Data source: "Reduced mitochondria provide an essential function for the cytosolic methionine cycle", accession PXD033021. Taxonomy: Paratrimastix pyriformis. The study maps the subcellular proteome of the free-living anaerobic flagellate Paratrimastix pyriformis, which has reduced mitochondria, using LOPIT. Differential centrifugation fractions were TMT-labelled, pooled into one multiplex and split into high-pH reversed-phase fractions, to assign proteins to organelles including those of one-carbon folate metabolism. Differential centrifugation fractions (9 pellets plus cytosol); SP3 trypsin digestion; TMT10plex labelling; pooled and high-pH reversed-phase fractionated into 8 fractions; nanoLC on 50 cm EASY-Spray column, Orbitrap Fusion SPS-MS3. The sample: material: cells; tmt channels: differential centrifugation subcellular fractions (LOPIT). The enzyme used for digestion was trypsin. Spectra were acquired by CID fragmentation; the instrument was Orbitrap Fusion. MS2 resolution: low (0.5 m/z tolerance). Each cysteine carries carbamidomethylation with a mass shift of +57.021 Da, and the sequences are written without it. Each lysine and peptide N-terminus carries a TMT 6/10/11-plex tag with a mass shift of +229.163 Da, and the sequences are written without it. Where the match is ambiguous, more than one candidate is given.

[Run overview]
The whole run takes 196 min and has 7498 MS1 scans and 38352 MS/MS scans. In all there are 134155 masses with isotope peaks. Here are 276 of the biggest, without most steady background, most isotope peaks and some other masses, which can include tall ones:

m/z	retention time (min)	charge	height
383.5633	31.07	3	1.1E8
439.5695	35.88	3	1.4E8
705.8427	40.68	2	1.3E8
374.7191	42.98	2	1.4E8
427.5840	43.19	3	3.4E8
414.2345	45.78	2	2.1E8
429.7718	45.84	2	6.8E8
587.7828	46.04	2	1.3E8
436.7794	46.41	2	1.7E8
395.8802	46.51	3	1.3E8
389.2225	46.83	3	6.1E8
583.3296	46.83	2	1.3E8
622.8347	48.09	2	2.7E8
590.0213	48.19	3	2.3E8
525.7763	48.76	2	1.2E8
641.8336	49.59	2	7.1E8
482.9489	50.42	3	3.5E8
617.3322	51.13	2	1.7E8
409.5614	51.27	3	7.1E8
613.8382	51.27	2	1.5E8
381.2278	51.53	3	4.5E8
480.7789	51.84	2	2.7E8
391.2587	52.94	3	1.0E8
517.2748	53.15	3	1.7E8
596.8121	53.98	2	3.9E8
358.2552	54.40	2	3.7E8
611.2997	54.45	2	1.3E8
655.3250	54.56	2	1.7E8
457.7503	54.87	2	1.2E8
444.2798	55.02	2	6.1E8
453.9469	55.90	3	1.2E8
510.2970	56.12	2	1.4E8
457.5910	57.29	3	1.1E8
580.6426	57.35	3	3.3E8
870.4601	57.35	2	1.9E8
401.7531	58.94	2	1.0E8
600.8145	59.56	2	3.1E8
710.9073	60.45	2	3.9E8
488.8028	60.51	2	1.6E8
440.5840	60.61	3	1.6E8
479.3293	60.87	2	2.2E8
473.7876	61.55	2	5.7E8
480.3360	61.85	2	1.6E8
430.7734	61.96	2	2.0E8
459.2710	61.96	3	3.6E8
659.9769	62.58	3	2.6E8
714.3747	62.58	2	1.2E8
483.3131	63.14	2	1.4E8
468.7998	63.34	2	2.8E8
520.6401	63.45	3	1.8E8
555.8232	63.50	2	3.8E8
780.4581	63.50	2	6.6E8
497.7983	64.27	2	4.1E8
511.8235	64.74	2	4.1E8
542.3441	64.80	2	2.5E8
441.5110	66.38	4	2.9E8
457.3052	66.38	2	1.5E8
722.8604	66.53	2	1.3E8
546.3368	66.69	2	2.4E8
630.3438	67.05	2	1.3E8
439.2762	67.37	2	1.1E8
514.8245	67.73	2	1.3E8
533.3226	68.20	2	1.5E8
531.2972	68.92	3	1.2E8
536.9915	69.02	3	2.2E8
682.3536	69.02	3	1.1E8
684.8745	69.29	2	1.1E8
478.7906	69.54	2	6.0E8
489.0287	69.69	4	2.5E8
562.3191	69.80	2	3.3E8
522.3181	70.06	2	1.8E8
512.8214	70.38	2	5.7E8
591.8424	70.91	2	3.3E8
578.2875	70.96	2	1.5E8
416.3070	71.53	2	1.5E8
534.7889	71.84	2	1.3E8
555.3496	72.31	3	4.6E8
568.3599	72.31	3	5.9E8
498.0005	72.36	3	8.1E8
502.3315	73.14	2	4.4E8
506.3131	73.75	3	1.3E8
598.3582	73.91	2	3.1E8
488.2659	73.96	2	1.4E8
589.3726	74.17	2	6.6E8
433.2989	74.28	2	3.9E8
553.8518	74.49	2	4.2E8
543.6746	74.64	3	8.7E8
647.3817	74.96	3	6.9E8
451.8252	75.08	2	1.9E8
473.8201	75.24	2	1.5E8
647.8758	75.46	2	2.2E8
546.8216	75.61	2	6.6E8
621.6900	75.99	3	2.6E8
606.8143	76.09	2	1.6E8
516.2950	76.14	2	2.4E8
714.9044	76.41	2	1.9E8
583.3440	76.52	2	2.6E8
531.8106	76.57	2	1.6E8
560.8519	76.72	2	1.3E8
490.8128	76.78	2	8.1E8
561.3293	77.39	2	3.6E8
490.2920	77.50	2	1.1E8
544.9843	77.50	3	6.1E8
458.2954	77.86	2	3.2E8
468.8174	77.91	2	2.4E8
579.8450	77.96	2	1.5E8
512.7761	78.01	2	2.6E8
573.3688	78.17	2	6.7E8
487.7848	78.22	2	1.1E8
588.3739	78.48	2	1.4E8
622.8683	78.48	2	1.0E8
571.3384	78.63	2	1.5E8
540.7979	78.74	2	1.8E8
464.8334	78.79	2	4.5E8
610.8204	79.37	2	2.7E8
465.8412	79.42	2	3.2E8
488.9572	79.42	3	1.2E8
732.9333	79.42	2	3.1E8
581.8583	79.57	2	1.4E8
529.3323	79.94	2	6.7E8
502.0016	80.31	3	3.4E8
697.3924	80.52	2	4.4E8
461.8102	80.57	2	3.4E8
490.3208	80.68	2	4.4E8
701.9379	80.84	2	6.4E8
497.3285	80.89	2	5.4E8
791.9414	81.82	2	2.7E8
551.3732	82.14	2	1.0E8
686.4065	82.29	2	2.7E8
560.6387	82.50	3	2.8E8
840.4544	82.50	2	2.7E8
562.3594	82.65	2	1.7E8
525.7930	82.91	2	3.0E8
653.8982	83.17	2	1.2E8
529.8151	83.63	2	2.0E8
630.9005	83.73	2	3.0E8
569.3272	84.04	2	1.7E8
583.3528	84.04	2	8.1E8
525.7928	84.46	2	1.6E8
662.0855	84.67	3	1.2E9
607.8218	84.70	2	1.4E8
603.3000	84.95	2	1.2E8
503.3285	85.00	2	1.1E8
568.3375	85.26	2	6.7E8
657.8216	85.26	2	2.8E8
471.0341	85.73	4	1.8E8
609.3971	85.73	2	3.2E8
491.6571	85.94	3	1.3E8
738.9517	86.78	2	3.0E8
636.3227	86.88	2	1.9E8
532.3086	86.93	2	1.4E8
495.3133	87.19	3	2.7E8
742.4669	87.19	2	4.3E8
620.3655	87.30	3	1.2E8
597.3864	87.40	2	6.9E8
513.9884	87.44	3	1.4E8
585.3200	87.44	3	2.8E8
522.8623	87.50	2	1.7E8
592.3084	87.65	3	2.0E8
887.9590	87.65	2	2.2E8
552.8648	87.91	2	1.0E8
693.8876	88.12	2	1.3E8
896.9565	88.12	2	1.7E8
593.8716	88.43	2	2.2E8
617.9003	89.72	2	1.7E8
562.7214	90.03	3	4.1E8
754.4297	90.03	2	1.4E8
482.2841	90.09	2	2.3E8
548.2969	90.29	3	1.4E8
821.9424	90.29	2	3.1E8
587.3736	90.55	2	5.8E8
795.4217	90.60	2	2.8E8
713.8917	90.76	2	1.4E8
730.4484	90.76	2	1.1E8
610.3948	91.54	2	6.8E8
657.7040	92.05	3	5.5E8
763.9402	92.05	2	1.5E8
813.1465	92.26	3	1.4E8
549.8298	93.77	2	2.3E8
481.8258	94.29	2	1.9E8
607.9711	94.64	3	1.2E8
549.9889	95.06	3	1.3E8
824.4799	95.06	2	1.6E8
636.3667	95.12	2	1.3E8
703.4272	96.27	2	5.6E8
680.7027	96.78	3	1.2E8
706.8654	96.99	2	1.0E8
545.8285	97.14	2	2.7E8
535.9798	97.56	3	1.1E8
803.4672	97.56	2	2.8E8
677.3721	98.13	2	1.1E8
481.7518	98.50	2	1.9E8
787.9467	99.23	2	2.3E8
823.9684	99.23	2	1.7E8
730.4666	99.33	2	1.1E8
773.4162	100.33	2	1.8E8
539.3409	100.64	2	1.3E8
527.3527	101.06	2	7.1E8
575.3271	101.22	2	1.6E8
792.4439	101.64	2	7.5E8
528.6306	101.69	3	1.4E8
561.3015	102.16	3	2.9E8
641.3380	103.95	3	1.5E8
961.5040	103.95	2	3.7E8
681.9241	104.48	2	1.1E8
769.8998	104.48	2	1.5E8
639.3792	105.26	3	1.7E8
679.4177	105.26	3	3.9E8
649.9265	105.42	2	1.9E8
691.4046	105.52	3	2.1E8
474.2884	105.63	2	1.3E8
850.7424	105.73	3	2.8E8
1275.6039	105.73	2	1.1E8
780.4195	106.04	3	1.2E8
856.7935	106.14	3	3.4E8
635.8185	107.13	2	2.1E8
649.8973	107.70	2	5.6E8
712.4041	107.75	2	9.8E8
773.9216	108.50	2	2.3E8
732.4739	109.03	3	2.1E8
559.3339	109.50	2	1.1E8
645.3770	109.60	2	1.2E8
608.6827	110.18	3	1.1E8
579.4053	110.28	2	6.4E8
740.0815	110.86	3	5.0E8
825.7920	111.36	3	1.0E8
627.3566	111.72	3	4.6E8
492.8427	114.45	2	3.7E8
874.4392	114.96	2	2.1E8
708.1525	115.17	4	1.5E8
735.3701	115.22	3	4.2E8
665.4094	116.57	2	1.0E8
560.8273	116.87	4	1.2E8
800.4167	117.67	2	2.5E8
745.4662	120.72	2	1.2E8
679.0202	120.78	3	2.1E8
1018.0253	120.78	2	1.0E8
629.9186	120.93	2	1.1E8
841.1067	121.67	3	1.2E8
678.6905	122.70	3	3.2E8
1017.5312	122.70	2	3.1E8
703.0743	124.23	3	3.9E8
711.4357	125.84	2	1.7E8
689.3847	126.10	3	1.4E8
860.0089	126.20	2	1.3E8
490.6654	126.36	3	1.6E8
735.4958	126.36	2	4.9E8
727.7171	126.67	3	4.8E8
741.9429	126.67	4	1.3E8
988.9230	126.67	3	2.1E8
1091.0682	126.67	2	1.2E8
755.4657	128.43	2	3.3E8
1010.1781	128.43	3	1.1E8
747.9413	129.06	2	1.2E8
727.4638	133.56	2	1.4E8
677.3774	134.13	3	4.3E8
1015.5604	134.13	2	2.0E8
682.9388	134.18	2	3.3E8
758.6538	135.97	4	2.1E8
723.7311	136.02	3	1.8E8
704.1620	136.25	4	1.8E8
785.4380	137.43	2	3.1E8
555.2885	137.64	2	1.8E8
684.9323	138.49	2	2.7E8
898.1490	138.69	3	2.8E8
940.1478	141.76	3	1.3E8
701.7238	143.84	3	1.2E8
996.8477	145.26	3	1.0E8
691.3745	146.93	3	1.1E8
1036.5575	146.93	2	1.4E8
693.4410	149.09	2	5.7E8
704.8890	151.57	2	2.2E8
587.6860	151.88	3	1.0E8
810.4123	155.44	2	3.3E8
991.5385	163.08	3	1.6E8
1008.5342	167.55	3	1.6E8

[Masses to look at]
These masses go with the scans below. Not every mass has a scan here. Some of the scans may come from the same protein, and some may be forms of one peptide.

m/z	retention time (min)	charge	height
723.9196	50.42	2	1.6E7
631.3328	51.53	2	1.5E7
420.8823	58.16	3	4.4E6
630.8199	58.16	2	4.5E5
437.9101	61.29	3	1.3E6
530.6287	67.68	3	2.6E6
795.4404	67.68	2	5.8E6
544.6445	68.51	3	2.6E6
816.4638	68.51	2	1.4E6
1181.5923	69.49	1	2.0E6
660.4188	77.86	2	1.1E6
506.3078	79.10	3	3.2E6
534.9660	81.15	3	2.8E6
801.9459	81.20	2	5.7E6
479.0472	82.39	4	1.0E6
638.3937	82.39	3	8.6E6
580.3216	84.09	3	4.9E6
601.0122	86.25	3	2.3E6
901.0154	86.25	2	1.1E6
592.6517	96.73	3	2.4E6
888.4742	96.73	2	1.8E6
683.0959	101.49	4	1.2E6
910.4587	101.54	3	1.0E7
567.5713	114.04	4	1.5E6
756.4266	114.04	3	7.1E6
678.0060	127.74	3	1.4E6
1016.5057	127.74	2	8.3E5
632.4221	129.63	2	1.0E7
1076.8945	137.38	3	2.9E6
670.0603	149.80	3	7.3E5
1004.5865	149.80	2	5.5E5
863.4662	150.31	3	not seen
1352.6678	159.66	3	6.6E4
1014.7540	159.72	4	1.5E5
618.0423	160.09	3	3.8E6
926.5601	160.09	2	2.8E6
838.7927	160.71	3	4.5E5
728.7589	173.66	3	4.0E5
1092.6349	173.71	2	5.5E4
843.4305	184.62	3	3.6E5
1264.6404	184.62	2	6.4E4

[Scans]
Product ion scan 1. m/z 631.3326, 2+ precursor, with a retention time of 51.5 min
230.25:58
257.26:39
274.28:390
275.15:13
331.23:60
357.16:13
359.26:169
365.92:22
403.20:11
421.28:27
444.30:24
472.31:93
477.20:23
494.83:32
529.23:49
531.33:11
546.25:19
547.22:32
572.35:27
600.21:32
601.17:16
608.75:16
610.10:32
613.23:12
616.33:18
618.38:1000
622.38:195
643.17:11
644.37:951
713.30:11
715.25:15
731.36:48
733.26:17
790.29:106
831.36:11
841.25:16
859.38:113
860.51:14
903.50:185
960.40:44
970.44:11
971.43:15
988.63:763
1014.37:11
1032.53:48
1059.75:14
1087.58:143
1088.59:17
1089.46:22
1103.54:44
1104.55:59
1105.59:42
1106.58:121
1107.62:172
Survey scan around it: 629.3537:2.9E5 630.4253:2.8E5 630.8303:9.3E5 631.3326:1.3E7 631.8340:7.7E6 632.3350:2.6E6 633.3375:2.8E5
Rank 1: ELGDSQEVR
Confidence: high
Peak annotations: {"618.38": "y5", "644.37": "b4", "988.63": "b7", "274.28": "y2", "622.38": "parent-H2O(2+)", "903.50": "y8", "359.26": "b1", "1087.58": "b8", "859.38": "b6", "790.29": "y7", "472.31": "b2", "331.23": "a1", "529.23": "b3", "731.36": "b5", "444.30": "a2", "1088.59": "b8 iso1", "860.51": "b6 iso1"}

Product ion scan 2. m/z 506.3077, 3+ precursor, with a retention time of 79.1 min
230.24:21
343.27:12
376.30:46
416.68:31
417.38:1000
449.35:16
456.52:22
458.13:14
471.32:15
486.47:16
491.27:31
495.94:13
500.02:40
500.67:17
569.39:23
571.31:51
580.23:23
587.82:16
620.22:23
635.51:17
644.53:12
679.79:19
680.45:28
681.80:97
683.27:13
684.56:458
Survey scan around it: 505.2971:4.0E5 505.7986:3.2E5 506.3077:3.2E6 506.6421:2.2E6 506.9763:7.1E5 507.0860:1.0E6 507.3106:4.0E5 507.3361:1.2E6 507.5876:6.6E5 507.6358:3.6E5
Rank 1: LLLDGREDK
Confidence: fairly high
Peak annotations: {"417.38": "y5(2+)", "684.56": "b4", "571.31": "b8(2+)", "376.30": "y1", "491.27": "y2", "620.22": "y3", "569.39": "b3", "456.52": "b2"}

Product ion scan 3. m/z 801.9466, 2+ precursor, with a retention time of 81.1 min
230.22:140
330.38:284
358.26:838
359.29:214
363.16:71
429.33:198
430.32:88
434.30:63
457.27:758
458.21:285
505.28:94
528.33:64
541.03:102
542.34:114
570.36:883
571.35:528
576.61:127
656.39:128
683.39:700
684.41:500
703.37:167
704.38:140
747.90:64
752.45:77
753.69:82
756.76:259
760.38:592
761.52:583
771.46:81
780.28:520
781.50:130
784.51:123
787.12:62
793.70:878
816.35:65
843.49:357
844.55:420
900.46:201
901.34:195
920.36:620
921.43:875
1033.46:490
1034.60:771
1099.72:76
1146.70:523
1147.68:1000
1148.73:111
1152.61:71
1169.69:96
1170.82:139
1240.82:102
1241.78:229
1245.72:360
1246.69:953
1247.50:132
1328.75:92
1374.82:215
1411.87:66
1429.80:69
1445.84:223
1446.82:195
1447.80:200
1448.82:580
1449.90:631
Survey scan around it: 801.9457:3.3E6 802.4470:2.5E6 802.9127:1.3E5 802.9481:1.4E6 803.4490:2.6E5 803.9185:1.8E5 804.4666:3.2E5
Rank 1: QVLLCGPTAASTR
Confidence: high
Peak annotations: {"570.36": "b3", "358.26": "b1", "457.27": "b2", "683.39": "b4", "920.36": "y9", "760.38": "y8", "1146.70": "y11", "1033.46": "y10", "1245.72": "y12", "843.49": "b5", "458.21": "b2 iso1", "359.29": "b1 iso1", "900.46": "b6", "429.33": "a2", "703.37": "y7", "542.34": "a3", "1240.82": "b10", "1169.69": "b9", "505.28": "y5", "1152.61": "b9-NH3", "363.16": "y3", "1411.87": "b12-NH3", "434.30": "y4"}

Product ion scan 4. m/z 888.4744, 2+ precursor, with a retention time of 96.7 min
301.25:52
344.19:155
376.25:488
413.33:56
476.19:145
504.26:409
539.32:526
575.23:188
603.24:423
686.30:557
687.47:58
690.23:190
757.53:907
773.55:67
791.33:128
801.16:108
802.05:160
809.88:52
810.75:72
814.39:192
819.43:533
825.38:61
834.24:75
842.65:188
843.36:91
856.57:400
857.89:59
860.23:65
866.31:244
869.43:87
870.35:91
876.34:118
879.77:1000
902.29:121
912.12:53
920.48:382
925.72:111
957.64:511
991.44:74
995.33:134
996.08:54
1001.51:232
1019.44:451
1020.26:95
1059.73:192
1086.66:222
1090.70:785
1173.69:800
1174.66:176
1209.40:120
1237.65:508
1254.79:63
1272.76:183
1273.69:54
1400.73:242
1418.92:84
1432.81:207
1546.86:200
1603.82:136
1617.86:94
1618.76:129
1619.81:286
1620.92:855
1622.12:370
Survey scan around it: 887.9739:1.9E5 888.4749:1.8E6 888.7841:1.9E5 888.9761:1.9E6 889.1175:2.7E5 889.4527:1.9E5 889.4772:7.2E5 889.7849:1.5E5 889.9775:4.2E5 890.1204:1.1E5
Rank 1: NCVSETVAFYK
Confidence: high
Peak annotations: {"879.77": "parent-H2O(2+)", "757.53": "y4", "1173.69": "y8", "1090.70": "b8", "686.30": "y3", "819.43": "b5", "539.32": "y2", "957.64": "y6", "1237.65": "b9", "376.25": "y1", "1019.44": "b7", "603.24": "b3", "504.26": "b2", "856.57": "y5", "920.48": "b6", "1400.73": "b10", "1001.51": "b7-H2O", "1086.66": "y7", "1432.81": "y10", "575.23": "a3", "1272.76": "y9", "1174.66": "y8 iso1", "344.19": "b1", "476.19": "a2", "1020.26": "b7 iso1", "1254.79": "y9-H2O", "687.47": "y3 iso1", "1273.69": "y9 iso1"}

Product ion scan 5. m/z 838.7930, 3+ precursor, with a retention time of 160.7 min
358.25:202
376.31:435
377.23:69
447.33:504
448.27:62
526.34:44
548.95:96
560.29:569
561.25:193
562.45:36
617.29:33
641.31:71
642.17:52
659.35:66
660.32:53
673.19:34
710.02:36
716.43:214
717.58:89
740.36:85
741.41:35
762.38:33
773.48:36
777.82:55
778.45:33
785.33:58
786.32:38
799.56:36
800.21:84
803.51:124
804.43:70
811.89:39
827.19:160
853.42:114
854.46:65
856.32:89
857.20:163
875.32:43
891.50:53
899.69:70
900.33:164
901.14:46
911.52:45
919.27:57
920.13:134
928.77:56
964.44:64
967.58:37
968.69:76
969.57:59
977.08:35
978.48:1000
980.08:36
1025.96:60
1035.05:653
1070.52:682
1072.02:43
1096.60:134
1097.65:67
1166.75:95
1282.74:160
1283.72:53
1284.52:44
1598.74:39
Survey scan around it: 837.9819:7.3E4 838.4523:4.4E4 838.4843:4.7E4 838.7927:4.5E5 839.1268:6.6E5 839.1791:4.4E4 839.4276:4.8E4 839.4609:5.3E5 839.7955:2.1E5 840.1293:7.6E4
Rank 1: QPADVLNEWSNDLSGVLAK
Confidence: high
Peak annotations: {"978.48": "b16(2+)", "1070.52": "b18(2+)", "560.29": "y3", "447.33": "y2", "376.31": "y1", "716.43": "y5", "358.25": "b1", "561.25": "y3 iso1", "900.33": "b14(2+)", "1282.74": "b9", "1096.60": "b8", "803.51": "y6", "853.42": "b6", "548.95": "b8(2+)", "856.32": "b13(2+)", "717.58": "y5 iso1", "740.36": "b5", "800.21": "b12(2+)", "641.31": "b4", "804.43": "y6 iso1", "377.23": "y1 iso1", "1097.65": "b8 iso1", "659.35": "y4", "854.46": "b6 iso1", "448.27": "y2 iso1", "1283.72": "b9 iso1", "526.34": "b3", "1598.74": "b12", "967.58": "b7", "710.02": "y11(2+)", "741.41": "b5 iso1"}

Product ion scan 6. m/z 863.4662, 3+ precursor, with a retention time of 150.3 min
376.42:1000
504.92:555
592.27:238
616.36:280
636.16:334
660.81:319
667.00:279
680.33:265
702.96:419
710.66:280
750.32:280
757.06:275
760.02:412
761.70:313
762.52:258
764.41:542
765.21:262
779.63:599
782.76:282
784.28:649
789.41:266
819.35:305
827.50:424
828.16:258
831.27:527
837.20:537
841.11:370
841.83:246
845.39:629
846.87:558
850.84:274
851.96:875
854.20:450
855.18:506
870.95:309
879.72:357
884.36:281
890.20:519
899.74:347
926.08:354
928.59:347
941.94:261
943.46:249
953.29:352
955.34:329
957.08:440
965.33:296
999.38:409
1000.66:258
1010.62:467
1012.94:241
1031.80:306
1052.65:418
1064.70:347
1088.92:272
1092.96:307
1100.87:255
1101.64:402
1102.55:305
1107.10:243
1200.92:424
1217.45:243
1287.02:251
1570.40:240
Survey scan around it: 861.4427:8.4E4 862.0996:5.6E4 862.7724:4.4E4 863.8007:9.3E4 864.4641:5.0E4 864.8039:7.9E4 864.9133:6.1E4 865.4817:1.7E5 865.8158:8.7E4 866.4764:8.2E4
Rank 1: TPVACDDLVASQAWQDLLK
Confidence: fairly high
Peak annotations: {"376.42": "y1", "845.39": "y5", "779.63": "b13(2+)", "1101.64": "b8", "1031.80": "y6 or y16(2+)", "680.33": "b11(2+)", "1107.10": "b18(2+)"}

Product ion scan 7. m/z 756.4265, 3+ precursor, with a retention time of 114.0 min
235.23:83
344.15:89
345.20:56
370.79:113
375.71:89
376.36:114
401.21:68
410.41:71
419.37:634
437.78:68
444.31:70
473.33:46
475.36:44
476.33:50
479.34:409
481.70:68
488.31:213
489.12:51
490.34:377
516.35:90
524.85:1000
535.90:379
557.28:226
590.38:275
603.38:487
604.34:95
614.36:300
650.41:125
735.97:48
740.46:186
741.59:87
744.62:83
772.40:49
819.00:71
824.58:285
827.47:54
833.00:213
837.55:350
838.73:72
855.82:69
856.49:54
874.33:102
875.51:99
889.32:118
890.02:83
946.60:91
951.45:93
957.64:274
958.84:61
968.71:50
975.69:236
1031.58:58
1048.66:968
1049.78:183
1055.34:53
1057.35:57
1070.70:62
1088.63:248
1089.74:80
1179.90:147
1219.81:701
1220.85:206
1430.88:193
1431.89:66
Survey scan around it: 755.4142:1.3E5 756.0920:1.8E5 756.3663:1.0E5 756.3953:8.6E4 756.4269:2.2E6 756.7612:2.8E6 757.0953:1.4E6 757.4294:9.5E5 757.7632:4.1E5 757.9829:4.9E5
Rank 1: DVLGPYTIMPNPHLNK
Confidence: high
Peak annotations: {"524.85": "y7(2+)", "1048.66": "y7", "1219.81": "b9", "419.37": "y5(2+)", "603.38": "y3", "535.90": "b8-H2O(2+)", "490.34": "y2", "837.55": "y5", "614.36": "b4", "590.38": "y8(2+)", "957.64": "b7-H2O", "1088.63": "b8", "975.69": "b7", "557.28": "b3", "488.31": "b7(2+)", "833.00": "b13(2+)", "1220.85": "b9 iso1", "1430.88": "b11", "740.46": "y4", "1049.78": "y7 iso1", "889.32": "b14(2+)", "376.36": "y1", "370.79": "y4(2+)", "604.34": "y3 iso1", "951.45": "y6", "946.60": "b15(2+)", "741.59": "y4 iso1", "1089.74": "b8 iso1", "838.73": "y5 iso1", "444.31": "b2", "437.78": "b6(2+)", "1431.89": "b11 iso1", "1070.70": "b8-H2O", "1031.58": "y7-NH3", "827.47": "y12(2+)", "476.33": "y6(2+)", "473.33": "y2-NH3"}

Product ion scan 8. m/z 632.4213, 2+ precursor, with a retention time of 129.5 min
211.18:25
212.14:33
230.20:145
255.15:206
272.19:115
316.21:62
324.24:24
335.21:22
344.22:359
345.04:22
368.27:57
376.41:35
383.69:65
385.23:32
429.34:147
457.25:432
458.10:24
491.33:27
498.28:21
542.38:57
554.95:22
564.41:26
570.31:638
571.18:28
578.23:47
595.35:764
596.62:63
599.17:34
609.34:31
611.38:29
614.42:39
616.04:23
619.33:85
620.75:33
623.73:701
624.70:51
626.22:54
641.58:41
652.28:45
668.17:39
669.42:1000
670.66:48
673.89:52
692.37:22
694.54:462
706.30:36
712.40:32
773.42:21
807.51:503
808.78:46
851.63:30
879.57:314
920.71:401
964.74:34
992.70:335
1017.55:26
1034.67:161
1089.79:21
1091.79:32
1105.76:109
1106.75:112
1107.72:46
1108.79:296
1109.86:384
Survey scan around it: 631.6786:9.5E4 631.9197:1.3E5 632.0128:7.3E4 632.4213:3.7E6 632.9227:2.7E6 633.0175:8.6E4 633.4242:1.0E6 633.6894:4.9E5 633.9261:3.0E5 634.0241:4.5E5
Rank 1: NLLVPLLPR
Confidence: high
Peak annotations: {"669.42": "b4", "595.35": "y5", "623.73": "parent-H2O(2+)", "570.31": "b3", "807.51": "y7", "694.54": "y6", "457.25": "b2", "920.71": "y8", "344.22": "b1", "992.70": "b7", "879.57": "b6", "255.15": "y2-NH3", "429.34": "a2", "272.19": "y2", "316.21": "a1", "368.27": "y3-NH3", "542.38": "a3", "385.23": "y3", "571.18": "b3 iso1", "458.10": "b2 iso1", "1089.79": "b8", "498.28": "y4"}

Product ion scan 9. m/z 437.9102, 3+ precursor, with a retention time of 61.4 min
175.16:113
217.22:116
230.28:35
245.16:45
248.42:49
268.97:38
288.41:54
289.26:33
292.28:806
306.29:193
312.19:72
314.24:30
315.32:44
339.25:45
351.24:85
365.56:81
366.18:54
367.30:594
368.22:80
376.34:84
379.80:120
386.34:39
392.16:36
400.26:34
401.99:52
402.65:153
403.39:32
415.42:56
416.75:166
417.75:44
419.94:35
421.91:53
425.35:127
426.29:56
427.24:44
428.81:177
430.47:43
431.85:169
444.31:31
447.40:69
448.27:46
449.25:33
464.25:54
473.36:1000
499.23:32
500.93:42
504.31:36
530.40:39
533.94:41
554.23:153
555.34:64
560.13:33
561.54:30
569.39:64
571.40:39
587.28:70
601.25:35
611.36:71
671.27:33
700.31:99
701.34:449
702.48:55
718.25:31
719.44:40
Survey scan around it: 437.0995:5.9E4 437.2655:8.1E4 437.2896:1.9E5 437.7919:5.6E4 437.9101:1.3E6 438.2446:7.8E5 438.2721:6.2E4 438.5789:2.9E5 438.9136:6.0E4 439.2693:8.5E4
Rank 1: HPFFELHR
Confidence: high
Peak annotations: {"473.36": "y7(2+)", "367.30": "b1", "701.34": "y5", "306.29": "b3(2+)", "554.23": "y4", "425.35": "y3", "379.80": "b4(2+)", "175.16": "y1", "351.24": "y5(2+)", "368.22": "b1 iso1", "312.19": "y2", "611.36": "b3", "555.34": "y4 iso1", "702.48": "y5 iso1", "464.25": "b2", "339.25": "a1"}

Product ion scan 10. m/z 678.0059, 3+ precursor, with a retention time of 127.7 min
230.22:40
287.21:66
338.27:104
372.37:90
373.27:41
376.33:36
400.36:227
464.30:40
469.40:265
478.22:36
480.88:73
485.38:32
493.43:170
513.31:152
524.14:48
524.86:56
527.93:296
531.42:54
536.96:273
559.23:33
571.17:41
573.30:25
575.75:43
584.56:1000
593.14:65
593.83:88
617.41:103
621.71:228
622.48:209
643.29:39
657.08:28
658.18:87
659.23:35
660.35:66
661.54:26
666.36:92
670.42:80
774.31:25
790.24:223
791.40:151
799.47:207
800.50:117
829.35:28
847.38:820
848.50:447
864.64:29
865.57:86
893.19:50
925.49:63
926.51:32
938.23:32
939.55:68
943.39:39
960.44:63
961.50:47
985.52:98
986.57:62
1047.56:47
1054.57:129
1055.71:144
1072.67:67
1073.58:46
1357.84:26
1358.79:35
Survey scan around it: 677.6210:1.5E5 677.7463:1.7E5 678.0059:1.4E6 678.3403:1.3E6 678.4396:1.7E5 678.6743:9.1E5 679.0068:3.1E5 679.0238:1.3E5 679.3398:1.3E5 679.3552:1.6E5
Rank 1: LVEVEWSLGDPNCER
Confidence: high
Peak annotations: {"584.56": "b8-H2O(2+)", "847.38": "y7", "848.50": "y7 iso1", "527.93": "b7-H2O(2+)", "536.96": "b7(2+)", "621.71": "b9(2+)", "400.36": "b5(2+)", "790.24": "y6", "799.47": "b5", "493.43": "b6(2+)", "1054.57": "b7-H2O", "800.50": "b5 iso1", "338.27": "y5(2+)", "617.41": "y10(2+)", "985.52": "b6", "593.83": "b8(2+)", "658.18": "y5-NH3", "670.42": "b4", "480.88": "y8(2+)", "1072.67": "b7", "287.21": "y2-NH3", "960.44": "y8", "986.57": "b6 iso1", "524.14": "y9(2+)", "961.50": "y8 iso1", "1047.56": "y9", "1073.58": "b7 iso1", "571.17": "b3", "464.30": "y3", "943.39": "y8-NH3", "659.23": "y5-NH3 iso1", "829.35": "y7-H2O", "1357.84": "b10"}

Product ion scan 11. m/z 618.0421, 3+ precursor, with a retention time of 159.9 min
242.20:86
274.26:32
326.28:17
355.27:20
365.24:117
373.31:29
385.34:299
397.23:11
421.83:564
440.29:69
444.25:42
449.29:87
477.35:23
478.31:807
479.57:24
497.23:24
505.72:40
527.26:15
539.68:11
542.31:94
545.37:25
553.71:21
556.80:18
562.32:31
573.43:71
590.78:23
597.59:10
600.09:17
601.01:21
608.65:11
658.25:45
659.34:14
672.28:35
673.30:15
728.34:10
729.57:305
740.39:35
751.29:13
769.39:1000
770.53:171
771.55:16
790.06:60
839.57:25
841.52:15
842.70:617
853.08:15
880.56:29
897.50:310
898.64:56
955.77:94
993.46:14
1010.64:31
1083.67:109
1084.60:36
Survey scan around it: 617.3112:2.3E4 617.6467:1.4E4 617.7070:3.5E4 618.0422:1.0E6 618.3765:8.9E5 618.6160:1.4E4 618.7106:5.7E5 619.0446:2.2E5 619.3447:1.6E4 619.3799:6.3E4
Rank 1: ESVLALLQPVEAVVR
Confidence: high
Peak annotations: {"769.39": "y7", "478.31": "b7(2+)", "842.70": "b6", "421.83": "b6(2+)", "897.50": "y8", "729.57": "b5", "385.34": "y7(2+)", "770.53": "y7 iso1", "365.24": "b5(2+)", "1083.67": "b8", "955.77": "b7", "542.31": "b8(2+)", "449.29": "y8(2+)", "573.43": "y5", "440.29": "y8-H2O(2+)", "790.06": "b13(2+)", "898.64": "y8 iso1", "658.25": "b4", "444.25": "y4", "505.72": "y9(2+)", "1084.60": "b8 iso1", "672.28": "y6", "740.39": "b12(2+)", "274.26": "y2", "562.32": "y10(2+)", "1010.64": "y9", "880.56": "y8-NH3", "373.31": "y3", "545.37": "b3", "839.57": "b14(2+)", "590.78": "b9(2+)", "355.27": "y3-H2O", "673.30": "y6 iso1", "659.34": "b4 iso1"}

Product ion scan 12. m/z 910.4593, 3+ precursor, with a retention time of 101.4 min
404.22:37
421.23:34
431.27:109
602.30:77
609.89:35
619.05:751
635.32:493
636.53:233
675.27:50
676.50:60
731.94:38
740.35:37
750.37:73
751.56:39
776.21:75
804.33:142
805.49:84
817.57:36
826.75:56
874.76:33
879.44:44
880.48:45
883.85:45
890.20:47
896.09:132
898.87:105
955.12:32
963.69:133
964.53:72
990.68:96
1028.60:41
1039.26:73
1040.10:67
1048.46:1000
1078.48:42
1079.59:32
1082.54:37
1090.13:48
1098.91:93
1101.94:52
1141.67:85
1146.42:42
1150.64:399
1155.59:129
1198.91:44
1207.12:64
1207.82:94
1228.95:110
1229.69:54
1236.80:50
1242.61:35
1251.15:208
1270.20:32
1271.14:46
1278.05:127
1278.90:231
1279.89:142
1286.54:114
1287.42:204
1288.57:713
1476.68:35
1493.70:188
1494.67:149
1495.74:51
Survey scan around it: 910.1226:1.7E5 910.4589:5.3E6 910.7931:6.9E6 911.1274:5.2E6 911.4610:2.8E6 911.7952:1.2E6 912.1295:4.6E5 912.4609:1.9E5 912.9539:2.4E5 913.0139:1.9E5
Rank 1: SNPFECNTAQDKEDTIFVR
Confidence: high
Peak annotations: {"1048.46": "b14(2+)", "619.05": "y8(2+)", "635.32": "y5", "1493.70": "b11", "1494.67": "b11 iso1", "804.33": "b5", "963.69": "y14(2+)", "1278.05": "b18(2+)", "1228.95": "b17(2+)", "431.27": "b2", "990.68": "b13(2+)", "1098.91": "b15(2+)", "805.49": "b5 iso1", "750.37": "y6", "1207.12": "y18(2+)", "676.50": "y9(2+)", "826.75": "y12(2+)", "1236.80": "y8", "675.27": "b4", "879.44": "y7", "1078.48": "b7", "751.56": "y6 iso1", "740.35": "y10(2+)", "404.22": "y3-NH3", "421.23": "y3", "1079.59": "b7 iso1"}

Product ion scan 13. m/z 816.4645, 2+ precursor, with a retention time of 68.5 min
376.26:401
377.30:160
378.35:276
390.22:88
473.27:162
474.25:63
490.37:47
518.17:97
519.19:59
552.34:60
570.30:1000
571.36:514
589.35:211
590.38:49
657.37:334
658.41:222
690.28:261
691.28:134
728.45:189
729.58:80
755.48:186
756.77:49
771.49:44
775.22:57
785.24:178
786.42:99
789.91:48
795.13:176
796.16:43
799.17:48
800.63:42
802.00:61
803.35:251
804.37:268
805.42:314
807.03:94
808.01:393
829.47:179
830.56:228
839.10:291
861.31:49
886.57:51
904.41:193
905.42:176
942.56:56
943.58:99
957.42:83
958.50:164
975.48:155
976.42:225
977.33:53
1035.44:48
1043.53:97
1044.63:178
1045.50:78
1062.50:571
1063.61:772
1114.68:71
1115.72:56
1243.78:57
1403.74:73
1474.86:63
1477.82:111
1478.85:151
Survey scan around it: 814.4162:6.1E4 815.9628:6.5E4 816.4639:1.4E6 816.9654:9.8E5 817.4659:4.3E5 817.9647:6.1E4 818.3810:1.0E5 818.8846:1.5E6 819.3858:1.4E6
Rank 1: CQATITASPPK
Confidence: high
Peak annotations: {"570.30": "y3", "1062.50": "b8", "376.26": "y1", "657.37": "y4", "690.28": "b4", "803.35": "b5", "589.35": "b3", "904.41": "b6", "728.45": "y5", "829.47": "y6", "958.50": "b7-NH3", "473.27": "y2", "975.48": "b7", "691.28": "b4 iso1", "518.17": "b2", "1043.53": "y8", "390.22": "b1", "957.42": "b7-H2O", "729.58": "y5 iso1", "1114.68": "y9", "474.25": "y2 iso1", "552.34": "y3-H2O", "1115.72": "y9 iso1", "942.56": "y7", "886.57": "b6-H2O", "590.38": "b3 iso1", "490.37": "a2"}

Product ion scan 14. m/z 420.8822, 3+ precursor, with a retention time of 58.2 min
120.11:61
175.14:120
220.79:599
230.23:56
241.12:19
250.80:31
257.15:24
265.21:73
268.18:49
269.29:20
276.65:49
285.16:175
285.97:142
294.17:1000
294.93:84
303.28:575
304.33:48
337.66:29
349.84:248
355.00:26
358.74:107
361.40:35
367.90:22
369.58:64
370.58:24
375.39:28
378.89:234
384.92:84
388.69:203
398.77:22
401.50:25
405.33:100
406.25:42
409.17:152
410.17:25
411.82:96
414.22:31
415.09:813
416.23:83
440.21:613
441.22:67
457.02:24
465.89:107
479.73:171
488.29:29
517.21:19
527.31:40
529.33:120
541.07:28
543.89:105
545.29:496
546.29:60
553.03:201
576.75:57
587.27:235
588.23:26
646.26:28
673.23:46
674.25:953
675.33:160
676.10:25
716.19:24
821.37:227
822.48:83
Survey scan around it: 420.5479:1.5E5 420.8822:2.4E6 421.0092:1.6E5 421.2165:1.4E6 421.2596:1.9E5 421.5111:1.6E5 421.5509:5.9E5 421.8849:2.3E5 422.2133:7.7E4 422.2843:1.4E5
Rank 1: WEEFHQR
Confidence: high
Peak annotations: {"294.17": "y4(2+)", "674.25": "b3", "415.09": "parent-H2O(3+)", "440.21": "y3", "220.79": "y3(2+)", "303.28": "y2", "545.29": "b2", "349.84": "y5-H2O(2+)", "587.27": "y4", "821.37": "b4", "285.16": "y2-H2O", "479.73": "b5(2+)", "675.33": "b3 iso1", "175.14": "y1", "358.74": "y5(2+)", "543.89": "b6(2+)", "822.48": "b4 iso1", "441.22": "y3 iso1", "120.11": "imm F", "546.29": "b2 iso1", "527.31": "b2-H2O", "646.26": "a3", "588.23": "y4 iso1", "517.21": "a2"}

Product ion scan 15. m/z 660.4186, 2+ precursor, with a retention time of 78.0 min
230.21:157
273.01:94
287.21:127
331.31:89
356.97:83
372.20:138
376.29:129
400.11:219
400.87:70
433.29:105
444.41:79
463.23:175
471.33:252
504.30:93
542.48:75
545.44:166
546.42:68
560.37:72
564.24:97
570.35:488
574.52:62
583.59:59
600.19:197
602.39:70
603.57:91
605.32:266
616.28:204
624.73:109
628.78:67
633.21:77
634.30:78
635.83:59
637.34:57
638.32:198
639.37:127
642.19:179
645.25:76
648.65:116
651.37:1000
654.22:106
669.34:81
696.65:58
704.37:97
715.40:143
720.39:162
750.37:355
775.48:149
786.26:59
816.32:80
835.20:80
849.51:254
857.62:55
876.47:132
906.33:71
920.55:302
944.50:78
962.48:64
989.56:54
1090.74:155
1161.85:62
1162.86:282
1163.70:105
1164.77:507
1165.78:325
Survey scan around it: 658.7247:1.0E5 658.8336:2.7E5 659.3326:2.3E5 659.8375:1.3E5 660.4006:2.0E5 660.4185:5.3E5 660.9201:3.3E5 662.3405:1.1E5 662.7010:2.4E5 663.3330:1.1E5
Rank 1: TLTAVTAGK
Confidence: high
Peak annotations: {"651.37": "parent-H2O(2+)", "605.32": "y4", "616.28": "b4", "545.44": "b3", "775.48": "y6", "715.40": "b5", "876.47": "y7", "376.29": "y1", "433.29": "y2", "704.37": "y5", "504.30": "y3", "331.31": "b1", "816.32": "b6", "944.50": "b8", "546.42": "b3 iso1", "989.56": "y8"}

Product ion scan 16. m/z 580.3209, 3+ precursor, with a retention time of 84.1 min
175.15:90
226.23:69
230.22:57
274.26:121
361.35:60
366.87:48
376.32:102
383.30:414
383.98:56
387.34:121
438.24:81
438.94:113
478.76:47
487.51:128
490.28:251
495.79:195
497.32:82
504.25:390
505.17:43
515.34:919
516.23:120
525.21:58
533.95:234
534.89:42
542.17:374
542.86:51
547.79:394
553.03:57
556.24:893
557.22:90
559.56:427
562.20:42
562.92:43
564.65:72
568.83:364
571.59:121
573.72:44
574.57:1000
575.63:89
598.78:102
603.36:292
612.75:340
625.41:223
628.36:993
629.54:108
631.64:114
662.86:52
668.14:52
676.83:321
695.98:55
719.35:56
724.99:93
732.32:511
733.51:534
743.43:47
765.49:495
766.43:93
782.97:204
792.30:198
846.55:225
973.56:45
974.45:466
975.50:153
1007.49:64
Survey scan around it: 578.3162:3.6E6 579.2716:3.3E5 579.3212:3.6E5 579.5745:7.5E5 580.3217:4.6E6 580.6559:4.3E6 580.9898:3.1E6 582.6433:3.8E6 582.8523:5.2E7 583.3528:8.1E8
Rank 1: MELENQHIQLVR
Confidence: high
Peak annotations: {"574.57": "parent-H2O(3+)", "628.36": "y5", "515.34": "y4", "556.24": "b7(2+)", "733.51": "b10(2+)", "732.32": "b4", "765.49": "y6", "974.45": "b6", "383.30": "y6(2+)", "504.25": "y8(2+)", "568.83": "y9(2+)", "612.75": "b8(2+)", "676.83": "b9(2+)", "603.36": "b3", "490.28": "b2", "846.55": "b5", "625.41": "y10(2+)", "782.97": "b11(2+)", "975.50": "b6 iso1", "387.34": "y3", "274.26": "y2", "516.23": "y4 iso1", "629.54": "y5 iso1", "766.43": "y6 iso1", "175.15": "y1", "497.32": "y4-H2O", "1007.49": "y8", "361.35": "b1", "478.76": "b6-H2O(2+)"}

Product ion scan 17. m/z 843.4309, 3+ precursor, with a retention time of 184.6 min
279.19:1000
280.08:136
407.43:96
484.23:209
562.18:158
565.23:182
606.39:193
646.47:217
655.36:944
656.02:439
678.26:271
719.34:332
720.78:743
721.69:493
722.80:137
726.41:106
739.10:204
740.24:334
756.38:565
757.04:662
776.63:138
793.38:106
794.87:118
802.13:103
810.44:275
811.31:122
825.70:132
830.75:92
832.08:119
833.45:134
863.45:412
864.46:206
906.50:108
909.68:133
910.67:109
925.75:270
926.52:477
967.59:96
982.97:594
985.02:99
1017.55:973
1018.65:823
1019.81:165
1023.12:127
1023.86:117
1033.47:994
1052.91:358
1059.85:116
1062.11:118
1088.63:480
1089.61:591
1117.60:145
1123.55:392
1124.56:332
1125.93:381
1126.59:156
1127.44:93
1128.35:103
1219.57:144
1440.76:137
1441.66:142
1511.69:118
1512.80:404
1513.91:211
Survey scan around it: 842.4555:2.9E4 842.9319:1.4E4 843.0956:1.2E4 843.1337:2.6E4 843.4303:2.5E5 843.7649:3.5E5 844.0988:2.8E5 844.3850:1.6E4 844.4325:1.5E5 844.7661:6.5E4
Rank 1: QTFIGSPYWMAPEILTGQPY
Confidence: high
Peak annotations: {"279.19": "y2", "1033.47": "b16(2+)", "1017.55": "y9", "720.78": "b10(2+)", "982.97": "b15(2+)", "756.38": "b11(2+)", "1088.63": "y10", "863.45": "b6", "1123.55": "b8", "1125.93": "b18(2+)", "1124.56": "b8 iso1", "719.34": "b4", "678.26": "y6", "925.75": "b14(2+)", "864.46": "b6 iso1", "606.39": "b3", "565.23": "y5", "1219.57": "y11", "1441.66": "b10 iso1", "1440.76": "b10", "1511.69": "b11"}

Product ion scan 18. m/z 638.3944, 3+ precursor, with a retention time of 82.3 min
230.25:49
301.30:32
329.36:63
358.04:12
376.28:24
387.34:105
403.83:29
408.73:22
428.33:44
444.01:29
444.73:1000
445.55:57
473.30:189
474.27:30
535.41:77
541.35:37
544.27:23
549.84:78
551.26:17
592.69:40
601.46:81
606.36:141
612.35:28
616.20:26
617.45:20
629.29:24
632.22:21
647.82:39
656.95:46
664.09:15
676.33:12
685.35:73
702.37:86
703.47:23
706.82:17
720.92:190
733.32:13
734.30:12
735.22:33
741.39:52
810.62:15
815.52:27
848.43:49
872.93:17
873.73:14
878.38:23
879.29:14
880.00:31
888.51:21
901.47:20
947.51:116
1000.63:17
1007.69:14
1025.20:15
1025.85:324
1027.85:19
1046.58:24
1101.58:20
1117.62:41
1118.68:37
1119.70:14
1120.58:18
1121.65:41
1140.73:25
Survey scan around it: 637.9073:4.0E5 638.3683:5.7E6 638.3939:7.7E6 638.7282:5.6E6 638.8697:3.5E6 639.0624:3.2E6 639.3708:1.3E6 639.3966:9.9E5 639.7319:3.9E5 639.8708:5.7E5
Rank 1: AKDDPLLTGAPK
Confidence: high
Peak annotations: {"444.73": "b4(2+)", "1025.85": "y8", "720.92": "b10(2+)", "473.30": "y2", "606.36": "b7(2+)", "387.34": "b3(2+)", "702.37": "y5", "601.46": "y4", "549.84": "b6(2+)", "656.95": "b8(2+)", "474.27": "y2 iso1", "815.52": "y6", "1140.73": "y9", "376.28": "y1", "703.47": "y5 iso1", "544.27": "y3", "888.51": "b4"}

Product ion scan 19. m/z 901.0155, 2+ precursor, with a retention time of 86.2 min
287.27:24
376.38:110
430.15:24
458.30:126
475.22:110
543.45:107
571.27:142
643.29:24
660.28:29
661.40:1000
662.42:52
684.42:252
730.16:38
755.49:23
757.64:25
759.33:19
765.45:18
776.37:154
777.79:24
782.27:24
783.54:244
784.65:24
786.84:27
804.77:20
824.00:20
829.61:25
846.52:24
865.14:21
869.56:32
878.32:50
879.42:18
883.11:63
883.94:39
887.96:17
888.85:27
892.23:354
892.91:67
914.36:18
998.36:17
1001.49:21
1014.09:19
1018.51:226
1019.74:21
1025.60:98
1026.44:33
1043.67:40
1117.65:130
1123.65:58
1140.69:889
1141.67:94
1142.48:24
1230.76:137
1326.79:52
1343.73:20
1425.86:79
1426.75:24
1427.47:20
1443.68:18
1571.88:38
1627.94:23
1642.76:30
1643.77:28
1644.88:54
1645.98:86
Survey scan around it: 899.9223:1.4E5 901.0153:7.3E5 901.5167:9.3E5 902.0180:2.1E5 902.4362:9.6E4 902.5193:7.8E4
Rank 1: GGNILVNQN(+0.98)GEVK
Confidence: high
Peak annotations: {"661.40": "y4", "1140.69": "b9", "892.23": "parent-H2O(2+)", "684.42": "b5", "783.54": "b6", "1018.51": "y7", "776.37": "y5", "571.27": "b4", "1230.76": "y9", "1117.65": "y8", "458.30": "b3", "376.38": "y1", "475.22": "y2", "543.45": "a4", "1025.60": "b8", "1141.67": "b9 iso1", "1425.86": "b12", "1123.65": "b9-NH3", "662.42": "y4 iso1", "1026.44": "b8 iso1", "869.56": "a7", "287.27": "b1", "1426.75": "b12 iso1", "784.65": "b6 iso1", "755.49": "a6", "1001.49": "y7-NH3", "765.45": "b6-H2O"}

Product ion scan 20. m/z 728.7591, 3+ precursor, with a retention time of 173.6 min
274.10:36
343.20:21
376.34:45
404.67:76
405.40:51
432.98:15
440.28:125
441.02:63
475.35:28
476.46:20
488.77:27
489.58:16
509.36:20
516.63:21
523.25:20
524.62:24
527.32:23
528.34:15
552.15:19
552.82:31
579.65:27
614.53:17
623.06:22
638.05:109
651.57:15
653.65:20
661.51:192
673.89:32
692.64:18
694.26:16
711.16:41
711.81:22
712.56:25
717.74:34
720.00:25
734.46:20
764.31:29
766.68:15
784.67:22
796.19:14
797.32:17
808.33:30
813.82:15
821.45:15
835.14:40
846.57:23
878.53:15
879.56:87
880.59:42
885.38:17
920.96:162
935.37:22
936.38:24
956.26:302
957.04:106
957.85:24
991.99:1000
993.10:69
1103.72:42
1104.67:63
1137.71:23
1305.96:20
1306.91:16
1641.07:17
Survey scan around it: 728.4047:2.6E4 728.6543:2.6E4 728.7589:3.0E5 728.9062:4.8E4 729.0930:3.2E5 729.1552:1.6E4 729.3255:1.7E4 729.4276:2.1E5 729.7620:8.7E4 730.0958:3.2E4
Rank 1: LPSPLAAPAPLQAALQAAAPS
Confidence: fairly high
Peak annotations: {"991.99": "b19(2+)", "956.26": "b18(2+)", "920.96": "b17(2+)", "440.28": "b2", "879.56": "b7", "880.59": "b7 iso1", "274.10": "y3", "808.33": "b6", "720.00": "b13-H2O(2+)", "527.32": "b3", "1137.71": "y12", "343.20": "b1", "1641.07": "b15"}

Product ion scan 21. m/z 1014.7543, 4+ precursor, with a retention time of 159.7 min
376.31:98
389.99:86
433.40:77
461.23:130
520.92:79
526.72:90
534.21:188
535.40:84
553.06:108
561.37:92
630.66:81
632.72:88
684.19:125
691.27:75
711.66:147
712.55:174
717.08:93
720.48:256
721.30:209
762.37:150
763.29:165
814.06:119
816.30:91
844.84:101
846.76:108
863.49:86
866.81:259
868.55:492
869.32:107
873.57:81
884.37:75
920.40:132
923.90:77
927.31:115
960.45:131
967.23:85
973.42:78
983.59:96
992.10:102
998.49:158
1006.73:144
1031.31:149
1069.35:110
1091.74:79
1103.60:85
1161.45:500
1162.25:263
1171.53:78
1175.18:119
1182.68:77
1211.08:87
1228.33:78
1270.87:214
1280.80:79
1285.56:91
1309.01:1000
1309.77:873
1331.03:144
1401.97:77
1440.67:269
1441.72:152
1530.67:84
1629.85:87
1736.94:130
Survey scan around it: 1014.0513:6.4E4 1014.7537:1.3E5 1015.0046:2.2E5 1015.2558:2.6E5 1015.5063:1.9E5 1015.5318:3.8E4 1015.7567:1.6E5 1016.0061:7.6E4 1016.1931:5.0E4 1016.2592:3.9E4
Rank 1: CAPGFTGSDCSAPVVPLEPLQYTVNDPAYWTGK
Confidence: fairly high
Peak annotations: {"1309.01": "y21(2+)", "1161.45": "y18(2+)", "868.55": "b15(2+)", "1440.67": "b12", "720.48": "y4", "534.21": "y3", "1441.72": "b12 iso1", "762.37": "b5", "920.40": "b7", "461.23": "b2", "376.31": "y1", "1211.08": "y19(2+)", "863.49": "b6", "1103.60": "y17-H2O(2+)", "535.40": "y3 iso1", "1280.80": "y9", "973.42": "b17(2+)"}

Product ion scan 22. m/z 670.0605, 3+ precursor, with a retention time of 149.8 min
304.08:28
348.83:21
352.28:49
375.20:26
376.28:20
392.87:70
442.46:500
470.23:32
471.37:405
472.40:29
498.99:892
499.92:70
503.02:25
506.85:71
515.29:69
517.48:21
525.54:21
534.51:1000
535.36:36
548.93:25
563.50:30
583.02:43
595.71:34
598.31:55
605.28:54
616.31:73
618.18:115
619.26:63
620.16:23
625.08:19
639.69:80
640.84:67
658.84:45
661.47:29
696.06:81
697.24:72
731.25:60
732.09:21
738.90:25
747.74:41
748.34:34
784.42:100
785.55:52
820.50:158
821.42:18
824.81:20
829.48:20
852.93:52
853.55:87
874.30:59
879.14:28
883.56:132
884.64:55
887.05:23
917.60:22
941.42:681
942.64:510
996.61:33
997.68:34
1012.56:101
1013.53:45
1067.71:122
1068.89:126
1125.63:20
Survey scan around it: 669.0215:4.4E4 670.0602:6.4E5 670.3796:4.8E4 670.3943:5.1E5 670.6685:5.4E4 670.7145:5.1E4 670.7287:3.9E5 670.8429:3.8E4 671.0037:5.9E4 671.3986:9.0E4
Rank 1: ATLTPAVLAPLLDQAER
Confidence: high
Peak annotations: {"534.51": "b9(2+)", "498.99": "b8(2+)", "941.42": "y8", "442.46": "b7(2+)", "471.37": "y8(2+)", "883.56": "b7", "1067.71": "b9", "618.18": "y5", "1012.56": "y9", "784.42": "b6", "696.06": "b12(2+)", "639.69": "b11(2+) or y12-H2O(2+)", "616.31": "b4", "506.85": "y9(2+)", "515.29": "b3", "731.25": "y6", "884.64": "b7 iso1", "598.31": "b4-H2O", "785.55": "b6 iso1", "1013.53": "y9 iso1", "996.61": "b8", "563.50": "y10(2+)", "304.08": "y2", "375.20": "y3", "732.09": "y6 iso1", "1125.63": "y10"}

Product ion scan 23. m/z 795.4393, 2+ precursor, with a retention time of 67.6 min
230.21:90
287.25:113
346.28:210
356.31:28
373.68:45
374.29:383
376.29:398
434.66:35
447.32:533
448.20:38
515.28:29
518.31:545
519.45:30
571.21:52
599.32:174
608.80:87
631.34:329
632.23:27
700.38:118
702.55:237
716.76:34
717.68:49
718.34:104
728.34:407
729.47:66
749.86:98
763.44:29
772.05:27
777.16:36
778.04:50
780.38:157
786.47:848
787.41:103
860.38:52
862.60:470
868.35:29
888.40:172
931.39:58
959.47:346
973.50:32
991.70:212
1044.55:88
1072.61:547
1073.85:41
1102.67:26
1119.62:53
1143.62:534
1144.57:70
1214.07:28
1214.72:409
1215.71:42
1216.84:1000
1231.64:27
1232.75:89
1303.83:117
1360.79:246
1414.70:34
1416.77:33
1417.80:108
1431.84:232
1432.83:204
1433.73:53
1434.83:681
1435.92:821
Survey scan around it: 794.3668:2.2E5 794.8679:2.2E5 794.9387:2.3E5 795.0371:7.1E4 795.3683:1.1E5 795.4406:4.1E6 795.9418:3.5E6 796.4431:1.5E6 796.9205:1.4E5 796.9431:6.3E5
Rank 1: GSPQECALAAK
Confidence: high
Peak annotations: {"1216.84": "y9", "786.47": "parent-H2O(2+)", "1072.61": "b8", "518.31": "y3", "1143.62": "b9", "447.32": "y2", "862.60": "y6", "1214.72": "b10", "728.34": "b5", "376.29": "y1", "374.29": "b2", "959.47": "b7", "631.34": "y4", "702.55": "y5", "991.70": "y7", "346.28": "a2", "599.32": "b4", "888.40": "b6", "700.38": "a5", "1303.83": "y10", "287.25": "b1", "1044.55": "a8", "608.80": "y9(2+)", "1144.57": "b9 iso1", "729.47": "b5 iso1", "931.39": "a7", "1119.62": "y8", "860.38": "a6", "1215.71": "b10 iso1", "448.20": "y2 iso1", "973.50": "y7-H2O", "519.45": "y3 iso1", "356.31": "b2-H2O", "632.23": "y4 iso1", "1102.67": "y8-NH3"}

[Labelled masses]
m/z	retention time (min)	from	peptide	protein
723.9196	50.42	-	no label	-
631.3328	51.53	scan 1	ELGDSQEVR	RING-type domain-containing protein (A0ABQ8UUW8)
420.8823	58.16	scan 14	WEEFHQR	26S proteasome non-ATPase regulatory subunit 12 (A0ABQ8U633)
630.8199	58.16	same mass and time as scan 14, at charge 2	WEEFHQR	26S proteasome non-ATPase regulatory subunit 12 (A0ABQ8U633)
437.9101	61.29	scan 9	HPFFELHR	non-specific serine/threonine protein kinase (A0ABQ8UVB0)
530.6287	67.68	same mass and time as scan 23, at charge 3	GSPQECALAAK	RING-type domain-containing protein (A0ABQ8UUW8)
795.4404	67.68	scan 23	GSPQECALAAK	RING-type domain-containing protein (A0ABQ8UUW8)
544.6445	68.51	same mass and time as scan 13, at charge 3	CQATITASPPK	RING-type domain-containing protein (A0ABQ8UUW8)
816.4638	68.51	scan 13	CQATITASPPK	RING-type domain-containing protein (A0ABQ8UUW8)
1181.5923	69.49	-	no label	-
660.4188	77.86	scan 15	TLTAVTAGK	26S proteasome non-ATPase regulatory subunit 12 (A0ABQ8U633)
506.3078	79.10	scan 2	LLLDGREDK	RING-type domain-containing protein (A0ABQ8UUW8)
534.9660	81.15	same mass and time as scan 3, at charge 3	QVLLCGPTAASTR	RING-type domain-containing protein (A0ABQ8UUW8)
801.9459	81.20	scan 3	QVLLCGPTAASTR	RING-type domain-containing protein (A0ABQ8UUW8)
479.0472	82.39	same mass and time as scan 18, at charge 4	AKDDPLLTGAPK	RING-type domain-containing protein (A0ABQ8UUW8)
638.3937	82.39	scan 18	AKDDPLLTGAPK	RING-type domain-containing protein (A0ABQ8UUW8)
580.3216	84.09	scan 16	MELENQHIQLVR	26S proteasome non-ATPase regulatory subunit 12 (A0ABQ8U633)
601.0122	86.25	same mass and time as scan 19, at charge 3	GGNILVNQN(+0.98)GEVK	non-specific serine/threonine protein kinase (A0ABQ8UVB0)
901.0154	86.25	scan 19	GGNILVNQN(+0.98)GEVK	non-specific serine/threonine protein kinase (A0ABQ8UVB0)
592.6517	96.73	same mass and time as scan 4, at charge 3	NCVSETVAFYK	26S proteasome non-ATPase regulatory subunit 12 (A0ABQ8U633)
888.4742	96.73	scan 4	NCVSETVAFYK	26S proteasome non-ATPase regulatory subunit 12 (A0ABQ8U633)
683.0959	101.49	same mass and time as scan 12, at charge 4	SNPFECNTAQDKEDTIFVR	RING-type domain-containing protein (A0ABQ8UUW8)
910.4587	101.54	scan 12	SNPFECNTAQDKEDTIFVR	RING-type domain-containing protein (A0ABQ8UUW8)
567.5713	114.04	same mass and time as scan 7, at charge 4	DVLGPYTIMPNPHLNK	RING-type domain-containing protein (A0ABQ8UUW8)
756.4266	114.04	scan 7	DVLGPYTIMPNPHLNK	RING-type domain-containing protein (A0ABQ8UUW8)
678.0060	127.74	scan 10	LVEVEWSLGDPNCER	RING-type domain-containing protein (A0ABQ8UUW8)
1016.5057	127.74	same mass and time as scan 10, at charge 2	LVEVEWSLGDPNCER	RING-type domain-containing protein (A0ABQ8UUW8)
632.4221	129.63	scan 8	NLLVPLLPR	RING-type domain-containing protein (A0ABQ8UUW8)
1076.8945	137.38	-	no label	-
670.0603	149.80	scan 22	ATLTPAVLAPLLDQAER	non-specific serine/threonine protein kinase (A0ABQ8UVB0)
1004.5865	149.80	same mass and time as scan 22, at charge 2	ATLTPAVLAPLLDQAER	non-specific serine/threonine protein kinase (A0ABQ8UVB0)
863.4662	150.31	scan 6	TPVACDDLVASQAWQDLLK	RING-type domain-containing protein (A0ABQ8UUW8)
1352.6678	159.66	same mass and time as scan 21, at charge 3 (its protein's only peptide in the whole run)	CAPGFTGSDCSAPVVPLEPLQYTVNDPAYWTGK	Spore coat protein H (A0ABQ8UHU1) (rests on one peptide)
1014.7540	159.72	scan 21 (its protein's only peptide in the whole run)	CAPGFTGSDCSAPVVPLEPLQYTVNDPAYWTGK	Spore coat protein H (A0ABQ8UHU1) (rests on one peptide)
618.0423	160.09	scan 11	ESVLALLQPVEAVVR	RING-type domain-containing protein (A0ABQ8UUW8)
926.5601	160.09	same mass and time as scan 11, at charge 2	ESVLALLQPVEAVVR	RING-type domain-containing protein (A0ABQ8UUW8)
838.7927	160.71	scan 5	QPADVLNEWSNDLSGVLAK	26S proteasome non-ATPase regulatory subunit 12 (A0ABQ8U633)
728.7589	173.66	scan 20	LPSPLAAPAPLQAALQAAAPS	RING-type domain-containing protein (A0ABQ8UUW8)
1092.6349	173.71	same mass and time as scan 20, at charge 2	LPSPLAAPAPLQAALQAAAPS	RING-type domain-containing protein (A0ABQ8UUW8)
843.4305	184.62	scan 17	QTFIGSPYWMAPEILTGQPY	non-specific serine/threonine protein kinase (A0ABQ8UVB0)
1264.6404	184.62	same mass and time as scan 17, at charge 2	QTFIGSPYWMAPEILTGQPY	non-specific serine/threonine protein kinase (A0ABQ8UVB0)

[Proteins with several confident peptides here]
- Scans 1, 2, 3, 6, 7, 8, 10, 11, 12, 13, 18, 20 and 23: 13 peptides of RING-type domain-containing protein (PAPYR_2627, A0ABQ8UUW8). These scans cover residues 153-171, 372-383, 588-600, 893-901, 1015-1029, 1136-1150, 1244-1254, 1259-1269, 1344-1352, 1413-1421, 1467-1485, 1631-1646 and 1797-1817 of its 2011 residues.
- Scans 4, 5, 14, 15 and 16: 5 peptides of 26S proteasome non-ATPase regulatory subunit 12 (PAPYR_10374, A0ABQ8U633). These scans cover residues 12-22, 96-116, 371-377 and 440-458 of its 487 residues.
- Scans 9, 17, 19 and 22: 4 peptides of non-specific serine/threonine protein kinase (PAPYR_1195, A0ABQ8UVB0). These scans cover residues 141-153, 171-190 and 267-291 of its 360 residues.